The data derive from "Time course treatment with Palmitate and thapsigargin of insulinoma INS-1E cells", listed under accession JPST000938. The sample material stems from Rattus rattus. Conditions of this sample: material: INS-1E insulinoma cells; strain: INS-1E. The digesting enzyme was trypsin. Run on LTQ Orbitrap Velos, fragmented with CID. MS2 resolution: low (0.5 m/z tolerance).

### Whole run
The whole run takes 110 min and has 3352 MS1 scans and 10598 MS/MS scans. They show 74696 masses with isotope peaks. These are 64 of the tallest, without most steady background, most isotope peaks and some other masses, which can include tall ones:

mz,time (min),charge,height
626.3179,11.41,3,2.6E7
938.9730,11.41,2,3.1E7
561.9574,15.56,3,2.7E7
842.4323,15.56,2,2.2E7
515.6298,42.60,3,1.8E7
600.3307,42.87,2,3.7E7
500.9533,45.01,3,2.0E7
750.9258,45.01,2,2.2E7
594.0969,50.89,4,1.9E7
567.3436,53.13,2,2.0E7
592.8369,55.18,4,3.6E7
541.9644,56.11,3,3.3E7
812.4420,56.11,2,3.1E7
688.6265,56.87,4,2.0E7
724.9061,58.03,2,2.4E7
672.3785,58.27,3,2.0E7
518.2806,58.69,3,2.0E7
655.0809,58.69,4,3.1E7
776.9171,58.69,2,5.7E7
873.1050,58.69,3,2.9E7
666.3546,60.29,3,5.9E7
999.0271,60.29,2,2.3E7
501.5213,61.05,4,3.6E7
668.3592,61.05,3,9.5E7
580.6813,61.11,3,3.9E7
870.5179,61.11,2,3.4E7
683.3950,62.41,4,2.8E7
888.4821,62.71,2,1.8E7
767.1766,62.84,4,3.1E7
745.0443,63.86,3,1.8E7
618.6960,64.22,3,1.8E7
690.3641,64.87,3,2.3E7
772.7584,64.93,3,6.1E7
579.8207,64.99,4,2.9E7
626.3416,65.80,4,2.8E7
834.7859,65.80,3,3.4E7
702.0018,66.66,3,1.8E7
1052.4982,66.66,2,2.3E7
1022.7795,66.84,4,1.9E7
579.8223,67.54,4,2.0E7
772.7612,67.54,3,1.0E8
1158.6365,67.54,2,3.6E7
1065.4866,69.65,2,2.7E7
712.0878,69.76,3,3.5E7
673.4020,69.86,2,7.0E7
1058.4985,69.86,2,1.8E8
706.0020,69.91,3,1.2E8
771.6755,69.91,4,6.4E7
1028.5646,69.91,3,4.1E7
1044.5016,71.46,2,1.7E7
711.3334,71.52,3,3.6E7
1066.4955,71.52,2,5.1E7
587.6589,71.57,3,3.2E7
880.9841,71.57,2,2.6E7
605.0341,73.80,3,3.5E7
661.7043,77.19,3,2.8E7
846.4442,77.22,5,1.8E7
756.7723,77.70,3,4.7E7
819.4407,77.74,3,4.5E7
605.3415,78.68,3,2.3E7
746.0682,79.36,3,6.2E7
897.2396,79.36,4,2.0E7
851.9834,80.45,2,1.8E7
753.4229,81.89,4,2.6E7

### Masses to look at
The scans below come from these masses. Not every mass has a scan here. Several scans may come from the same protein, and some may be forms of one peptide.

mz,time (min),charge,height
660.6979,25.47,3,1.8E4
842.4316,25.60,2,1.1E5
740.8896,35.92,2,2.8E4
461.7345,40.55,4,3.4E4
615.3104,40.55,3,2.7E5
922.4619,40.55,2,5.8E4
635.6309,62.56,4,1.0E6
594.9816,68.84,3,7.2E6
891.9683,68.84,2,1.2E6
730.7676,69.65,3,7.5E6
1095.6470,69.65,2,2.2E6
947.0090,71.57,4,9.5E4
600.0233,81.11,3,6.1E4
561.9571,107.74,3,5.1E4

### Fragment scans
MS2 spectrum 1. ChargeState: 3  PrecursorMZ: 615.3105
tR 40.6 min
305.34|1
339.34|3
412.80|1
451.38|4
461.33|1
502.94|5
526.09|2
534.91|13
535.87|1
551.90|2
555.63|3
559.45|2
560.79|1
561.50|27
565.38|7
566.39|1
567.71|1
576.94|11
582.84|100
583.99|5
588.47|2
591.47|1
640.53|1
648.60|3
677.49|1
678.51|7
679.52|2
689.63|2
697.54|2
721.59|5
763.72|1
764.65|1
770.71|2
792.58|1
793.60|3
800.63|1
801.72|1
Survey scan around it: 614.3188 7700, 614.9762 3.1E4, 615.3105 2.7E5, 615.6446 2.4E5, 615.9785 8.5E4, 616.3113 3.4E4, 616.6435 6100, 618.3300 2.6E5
Matched peaks: 451.38 [y1 +K[iTRAQ8plex]] | 565.38 [y2 +N] | 678.51 [y3 +L] | 793.60 [y4 +D] | 697.54 [b8++] | 339.34 [b3-H3PO4++] | 534.91 [b6-H3PO4++] | 648.60 [b8-H3PO4++] | 582.84 [parent-H3PO4+++] | 566.39 [y2 isotope] | 679.52 [y3 isotope]
Candidate: [iTRAQ8plex]-RFS[Phospho]M[Oxidation]EDLNK[iTRAQ8plex]
Probability correct: 90%
Protein: Cyclin-dependent kinase 18 (Cdk18, O35832, Rattus norvegicus)

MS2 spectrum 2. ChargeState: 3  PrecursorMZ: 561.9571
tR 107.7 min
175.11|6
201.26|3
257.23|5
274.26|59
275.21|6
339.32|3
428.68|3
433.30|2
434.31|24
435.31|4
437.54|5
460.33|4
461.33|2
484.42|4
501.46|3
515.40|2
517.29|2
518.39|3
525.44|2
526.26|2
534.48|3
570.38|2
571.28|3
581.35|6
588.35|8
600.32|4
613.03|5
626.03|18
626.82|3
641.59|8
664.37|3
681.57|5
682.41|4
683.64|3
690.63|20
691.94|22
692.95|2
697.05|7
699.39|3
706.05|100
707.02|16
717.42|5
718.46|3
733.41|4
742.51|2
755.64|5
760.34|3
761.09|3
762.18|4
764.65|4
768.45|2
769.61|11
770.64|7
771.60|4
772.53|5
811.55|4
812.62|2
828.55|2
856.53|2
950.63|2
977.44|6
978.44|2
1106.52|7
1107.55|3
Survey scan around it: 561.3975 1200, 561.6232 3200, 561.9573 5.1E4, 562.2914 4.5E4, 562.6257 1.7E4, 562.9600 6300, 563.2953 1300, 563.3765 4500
Matched peaks: 175.11 [y1 +R] | 274.26 [y2 +V] | 460.33 [y4 +GE] | 588.35 [y5 +Q] | 717.42 [y6 +E] | 626.03 [y10++] | 434.31 [b1 +[iTRAQ8plex]-E] | 581.35 [b2 +F] | 811.55 [b4 +TE] | 484.42 [b5++ +R] | 613.03 [b7++ +EQ] | 641.59 [b8++ +G] | 706.05 [b9++ +E] | 257.23 [y2-NH3] | 699.39 [y6-H2O] | 664.37 [b3-H2O] | 435.31 [b1 isotope] | 718.46 [y6 isotope] | 812.62 [b4 isotope]
Candidate: [iTRAQ8plex]-EFTEREQGEVR
Probability correct: 99%
Protein: Ubiquitin carboxyl-terminal hydrolase isozyme L1 (Uchl1, Q00981, Rattus norvegicus)

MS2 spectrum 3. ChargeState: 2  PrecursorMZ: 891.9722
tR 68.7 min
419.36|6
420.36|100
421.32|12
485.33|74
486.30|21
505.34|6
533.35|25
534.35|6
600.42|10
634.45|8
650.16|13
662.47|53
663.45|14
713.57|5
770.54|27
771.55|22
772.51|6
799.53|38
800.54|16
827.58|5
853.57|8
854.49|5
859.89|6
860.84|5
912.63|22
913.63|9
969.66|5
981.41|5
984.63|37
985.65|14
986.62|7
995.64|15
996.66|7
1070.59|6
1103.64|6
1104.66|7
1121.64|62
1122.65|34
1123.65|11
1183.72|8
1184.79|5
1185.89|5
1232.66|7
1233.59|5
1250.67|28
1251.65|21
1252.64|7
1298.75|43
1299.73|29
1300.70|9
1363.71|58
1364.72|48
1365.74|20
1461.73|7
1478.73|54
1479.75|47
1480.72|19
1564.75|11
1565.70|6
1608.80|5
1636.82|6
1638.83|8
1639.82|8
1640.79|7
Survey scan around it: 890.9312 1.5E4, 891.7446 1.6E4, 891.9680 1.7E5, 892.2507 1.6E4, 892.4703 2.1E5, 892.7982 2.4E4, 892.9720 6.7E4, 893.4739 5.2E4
Matched peaks: 485.33 [y3 +FYR] | 600.42 [y4 +D] | 713.57 [y5 +L] | 770.54 [y6 +G] | 984.63 [y8 +LT] | 1121.64 [y9 +H] | 1250.67 [y10 +E] | 1363.71 [y11 +I] | 420.36 [b1 +[iTRAQ8plex]-D] | 533.35 [b2 +I] | 662.47 [b3 +E] | 799.53 [b4 +H] | 912.63 [b5 +L] | 1070.59 [b7 +TG] | 1183.72 [b8 +L] | 1298.75 [b9 +D] | 650.16 [b9++] | 1608.80 [b11 +FY] | 853.57 [y7-H2O] | 1103.64 [y9-H2O] | 1104.66 [y9-NH3] | 1232.66 [y10-H2O] | 995.64 [b6-H2O] | 505.34 [a2] | 634.45 [a3] | 421.32 [b1 isotope] | 486.30 [y3 isotope] | 534.35 [b2 isotope] | 663.45 [b3 isotope] | 800.54 [b4 isotope] | 913.63 [b5 isotope] | 985.65 [y8 isotope] | 1122.65 [y9 isotope] | 1184.79 [b8 isotope] | 1251.65 [y10 isotope] | 1299.73 [b9 isotope] | 1364.72 [y11 isotope]
Candidate: [iTRAQ8plex]-DIEHLTGLDFYR
Probability correct: 99%
Protein: Autotaxin (Enpp2, Q64610, Rattus norvegicus)

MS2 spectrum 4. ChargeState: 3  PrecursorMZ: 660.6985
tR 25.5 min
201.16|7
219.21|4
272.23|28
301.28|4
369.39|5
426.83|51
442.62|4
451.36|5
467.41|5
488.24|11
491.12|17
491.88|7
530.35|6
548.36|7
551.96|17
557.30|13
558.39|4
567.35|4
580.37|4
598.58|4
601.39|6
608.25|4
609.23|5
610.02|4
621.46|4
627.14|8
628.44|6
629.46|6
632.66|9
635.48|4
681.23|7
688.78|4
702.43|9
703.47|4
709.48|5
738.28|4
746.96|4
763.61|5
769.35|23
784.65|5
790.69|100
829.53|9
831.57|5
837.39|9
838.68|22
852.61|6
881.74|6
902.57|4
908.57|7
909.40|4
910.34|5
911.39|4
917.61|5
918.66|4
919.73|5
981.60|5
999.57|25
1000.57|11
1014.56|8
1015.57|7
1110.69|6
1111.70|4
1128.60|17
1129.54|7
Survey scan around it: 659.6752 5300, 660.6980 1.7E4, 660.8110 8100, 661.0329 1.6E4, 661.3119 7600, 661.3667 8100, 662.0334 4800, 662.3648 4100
Matched peaks: 488.24 [y4] | 601.39 [y5 +L] | 702.43 [y6 +T] | 831.57 [y7 +E] | 902.57 [y8 +A] | 999.57 [y9 +P] | 1128.60 [y10 +E] | 852.61 [b2 +[iTRAQ8plex]-K[iTRAQ8plex]D] | 426.83 [b2++] | 981.60 [b3 +E] | 746.96 [b8++] | 709.48 [a1] | 703.47 [y6 isotope] | 1000.57 [y9 isotope] | 1129.54 [y10 isotope]
Candidate: [iTRAQ8plex]-K[iTRAQ8plex]DEPAETLPSER
Probability correct: 99%
Protein: E3 ubiquitin-protein ligase RAD18 (Rad18, A0JPN0, Rattus norvegicus)

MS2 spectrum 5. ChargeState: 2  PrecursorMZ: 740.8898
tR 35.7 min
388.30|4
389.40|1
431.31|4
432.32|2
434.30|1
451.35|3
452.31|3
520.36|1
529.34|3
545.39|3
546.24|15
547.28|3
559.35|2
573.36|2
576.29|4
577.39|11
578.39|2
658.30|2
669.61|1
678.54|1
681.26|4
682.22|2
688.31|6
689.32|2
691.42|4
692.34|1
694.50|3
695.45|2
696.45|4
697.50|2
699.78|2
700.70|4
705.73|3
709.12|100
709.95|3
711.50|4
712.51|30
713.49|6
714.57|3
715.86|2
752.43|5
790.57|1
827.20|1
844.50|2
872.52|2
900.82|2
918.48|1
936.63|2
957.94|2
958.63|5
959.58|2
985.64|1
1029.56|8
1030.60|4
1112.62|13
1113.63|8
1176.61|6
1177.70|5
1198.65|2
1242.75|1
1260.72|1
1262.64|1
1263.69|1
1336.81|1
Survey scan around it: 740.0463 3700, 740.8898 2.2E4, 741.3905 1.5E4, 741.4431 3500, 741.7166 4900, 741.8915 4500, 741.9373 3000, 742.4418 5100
Matched peaks: 545.39 [y4] | 844.50 [y7 +DAI] | 958.63 [y8 +N] | 1029.56 [y9 +A] | 452.31 [b1 +[iTRAQ8plex]-M[Oxidation]] | 752.43 [b4 +AND] | 936.63 [b6 +AI] | 1177.70 [b8 +LQ] | 711.50 [y6-H2O] | 712.51 [y6-NH3] | 713.49 [y6-NH3 isotope] | 959.58 [y8 isotope] | 1030.60 [y9 isotope]
Candidate: [iTRAQ8plex]-M[Oxidation]ANDAILQER
Probability correct: 99%
Protein: Nuclear receptor coactivator 5 (Ncoa5, A0A8I6AHM9, Rattus norvegicus)

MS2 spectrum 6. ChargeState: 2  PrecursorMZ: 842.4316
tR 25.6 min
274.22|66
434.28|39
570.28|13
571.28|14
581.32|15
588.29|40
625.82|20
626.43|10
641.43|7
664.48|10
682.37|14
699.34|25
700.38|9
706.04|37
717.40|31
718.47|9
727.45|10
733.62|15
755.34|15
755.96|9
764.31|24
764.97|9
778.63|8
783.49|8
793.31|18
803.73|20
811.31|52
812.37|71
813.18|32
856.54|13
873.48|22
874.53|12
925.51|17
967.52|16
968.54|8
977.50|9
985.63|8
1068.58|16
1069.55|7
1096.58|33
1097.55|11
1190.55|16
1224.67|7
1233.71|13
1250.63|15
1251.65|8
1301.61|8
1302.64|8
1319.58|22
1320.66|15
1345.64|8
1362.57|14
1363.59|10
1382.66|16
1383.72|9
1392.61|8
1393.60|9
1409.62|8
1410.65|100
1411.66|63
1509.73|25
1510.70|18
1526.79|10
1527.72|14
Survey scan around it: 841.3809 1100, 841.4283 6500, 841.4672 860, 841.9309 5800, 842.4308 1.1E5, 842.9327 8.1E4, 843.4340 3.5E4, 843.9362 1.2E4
The same neutral mass as scan 2, in a different charge state, but 82 min earlier. The peaks in common include that scan's b2, b4, b8++, b9++, y2, y5, y6 and y10++.
Matched peaks: 274.22 [y2 +VR] | 588.29 [y5 +QGE] | 717.40 [y6 +E] | 873.48 [y7 +R] | 1250.63 [y10 +FTE] | 625.82 [y10++] | 434.28 [b1 +[iTRAQ8plex]-E] | 581.32 [b2 +F] | 682.37 [b3 +T] | 811.31 [b4 +E] | 967.52 [b5 +R] | 1096.58 [b6 +E] | 1224.67 [b7 +Q] | 641.43 [b8++ +G] | 1410.65 [b9 +E] | 706.04 [b9++] | 1509.73 [b10 +V] | 570.28 [y5-H2O] | 571.28 [y5-NH3] | 699.34 [y6-H2O] | 664.48 [b3-H2O] | 1392.61 [b9-H2O] | 1393.60 [b9-NH3] | 783.49 [a4] | 1068.58 [a6] | 1382.66 [a9] | 718.47 [y6 isotope] | 874.53 [y7 isotope] | 968.54 [b5 isotope] | 1097.55 [b6 isotope] | 1251.65 [y10 isotope] | 1411.66 [b9 isotope] | 1510.70 [b10 isotope]
Candidate: [iTRAQ8plex]-EFTEREQGEVR
Probability correct: 99%
Protein: Ubiquitin carboxyl-terminal hydrolase isozyme L1 (Uchl1, Q00981, Rattus norvegicus)

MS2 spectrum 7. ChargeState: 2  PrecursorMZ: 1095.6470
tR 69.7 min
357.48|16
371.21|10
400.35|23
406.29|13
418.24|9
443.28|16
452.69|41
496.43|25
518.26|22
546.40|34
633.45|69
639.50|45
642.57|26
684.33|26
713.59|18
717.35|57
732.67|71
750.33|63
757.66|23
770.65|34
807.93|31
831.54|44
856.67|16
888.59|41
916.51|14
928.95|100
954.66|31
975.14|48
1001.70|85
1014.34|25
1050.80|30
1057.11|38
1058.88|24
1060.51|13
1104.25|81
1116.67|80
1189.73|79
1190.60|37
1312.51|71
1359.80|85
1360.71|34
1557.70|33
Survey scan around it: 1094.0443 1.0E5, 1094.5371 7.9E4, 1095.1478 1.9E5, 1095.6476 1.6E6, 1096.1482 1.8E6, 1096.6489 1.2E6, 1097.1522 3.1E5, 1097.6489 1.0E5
Matched peaks: 1189.73 [y8] | 1359.80 [y10 +GI] | 418.24 [b1 +[iTRAQ8plex]-L] | 546.40 [b3 +GA] | 633.45 [b4 +S] | 732.67 [b5 +V] | 831.54 [b6 +V] | 888.59 [b7 +G] | 1001.70 [b8 +I] | 1116.67 [b9 +D] | 518.26 [a3] | 1190.60 [y8 isotope] | 1360.71 [y10 isotope]
Candidate: [iTRAQ8plex]-LGASVVGIDPVAENIK[iTRAQ8plex]
Probability correct: 99%
Protein: Ubiquinone biosynthesis O-methyltransferase, mitochondrial (Coq3, Q63159, Rattus norvegicus)

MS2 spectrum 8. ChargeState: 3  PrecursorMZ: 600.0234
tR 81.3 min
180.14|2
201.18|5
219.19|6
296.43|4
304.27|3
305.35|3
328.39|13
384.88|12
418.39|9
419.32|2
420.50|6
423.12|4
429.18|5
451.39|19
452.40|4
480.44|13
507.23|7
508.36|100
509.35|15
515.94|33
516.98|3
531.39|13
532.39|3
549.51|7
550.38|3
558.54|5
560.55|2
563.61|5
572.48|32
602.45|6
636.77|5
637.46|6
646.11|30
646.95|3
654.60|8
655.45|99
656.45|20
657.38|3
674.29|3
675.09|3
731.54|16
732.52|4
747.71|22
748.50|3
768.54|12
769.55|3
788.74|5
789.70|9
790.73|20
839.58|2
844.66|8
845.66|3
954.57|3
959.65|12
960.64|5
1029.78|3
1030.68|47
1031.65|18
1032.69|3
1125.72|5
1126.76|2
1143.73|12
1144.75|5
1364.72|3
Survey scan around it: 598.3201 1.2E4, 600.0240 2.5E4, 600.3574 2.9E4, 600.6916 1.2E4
Matched peaks: 451.39 [y1 +K[iTRAQ8plex]] | 508.36 [y2 +G] | 655.45 [y3 +M[Oxidation]] | 328.39 [y3++] | 768.54 [y4 +I] | 384.88 [y4++] | 839.58 [y5 +A] | 420.50 [y5++] | 954.57 [y6 +D] | 418.39 [b1 +[iTRAQ8plex]-L] | 531.39 [b2 +L] | 602.45 [b3 +A] | 731.54 [b4 +E] | 844.66 [b5 +L] | 959.65 [b6 +D] | 480.44 [b6++] | 1030.68 [b7 +A] | 515.94 [b7++] | 1143.73 [b8 +I] | 572.48 [b8++] | 646.11 [b9++ +M[Oxidation]] | 1125.72 [b8-H2O] | 419.32 [b1 isotope] | 452.40 [y1 isotope] | 509.35 [y2 isotope] | 532.39 [b2 isotope] | 656.45 [y3 isotope] | 732.52 [b4 isotope] | 769.55 [y4 isotope] | 845.66 [b5 isotope] | 960.64 [b6 isotope] | 1031.65 [b7 isotope] | 1126.76 [b8-H2O isotope] | 1144.75 [b8 isotope]
Candidate: [iTRAQ8plex]-LLAELDAIM[Oxidation]GK[iTRAQ8plex]
Probability correct: 99%
Protein: MORC family CW-type zinc finger 3 (Morc3, A0A096MIX0, Rattus norvegicus)

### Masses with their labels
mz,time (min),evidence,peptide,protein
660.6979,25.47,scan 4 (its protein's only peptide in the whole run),[iTRAQ8plex]-K[iTRAQ8plex]DEPAETLPSER,Rad18 (rests on one peptide)
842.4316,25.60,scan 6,[iTRAQ8plex]-EFTEREQGEVR,Uchl1
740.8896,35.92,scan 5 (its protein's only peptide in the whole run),[iTRAQ8plex]-M[Oxidation]ANDAILQER,Ncoa5 (rests on one peptide)
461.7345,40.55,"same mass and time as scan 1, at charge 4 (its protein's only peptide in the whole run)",[iTRAQ8plex]-RFS[Phospho]M[Oxidation]EDLNK[iTRAQ8plex],Cdk18 (rests on one peptide)
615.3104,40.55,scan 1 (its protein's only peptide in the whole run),[iTRAQ8plex]-RFS[Phospho]M[Oxidation]EDLNK[iTRAQ8plex],Cdk18 (rests on one peptide)
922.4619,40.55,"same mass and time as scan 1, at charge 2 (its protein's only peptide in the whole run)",[iTRAQ8plex]-RFS[Phospho]M[Oxidation]EDLNK[iTRAQ8plex],Cdk18 (rests on one peptide)
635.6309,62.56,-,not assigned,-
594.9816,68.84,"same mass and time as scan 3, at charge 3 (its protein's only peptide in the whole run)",[iTRAQ8plex]-DIEHLTGLDFYR,Enpp2 (rests on one peptide)
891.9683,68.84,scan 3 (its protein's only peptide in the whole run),[iTRAQ8plex]-DIEHLTGLDFYR,Enpp2 (rests on one peptide)
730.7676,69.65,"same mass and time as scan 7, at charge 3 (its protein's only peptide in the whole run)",[iTRAQ8plex]-LGASVVGIDPVAENIK[iTRAQ8plex],Coq3 (rests on one peptide)
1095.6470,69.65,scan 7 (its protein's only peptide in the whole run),[iTRAQ8plex]-LGASVVGIDPVAENIK[iTRAQ8plex],Coq3 (rests on one peptide)
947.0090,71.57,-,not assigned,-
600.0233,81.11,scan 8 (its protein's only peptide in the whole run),[iTRAQ8plex]-LLAELDAIM[Oxidation]GK[iTRAQ8plex],Morc3 (rests on one peptide)
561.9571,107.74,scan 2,[iTRAQ8plex]-EFTEREQGEVR,Uchl1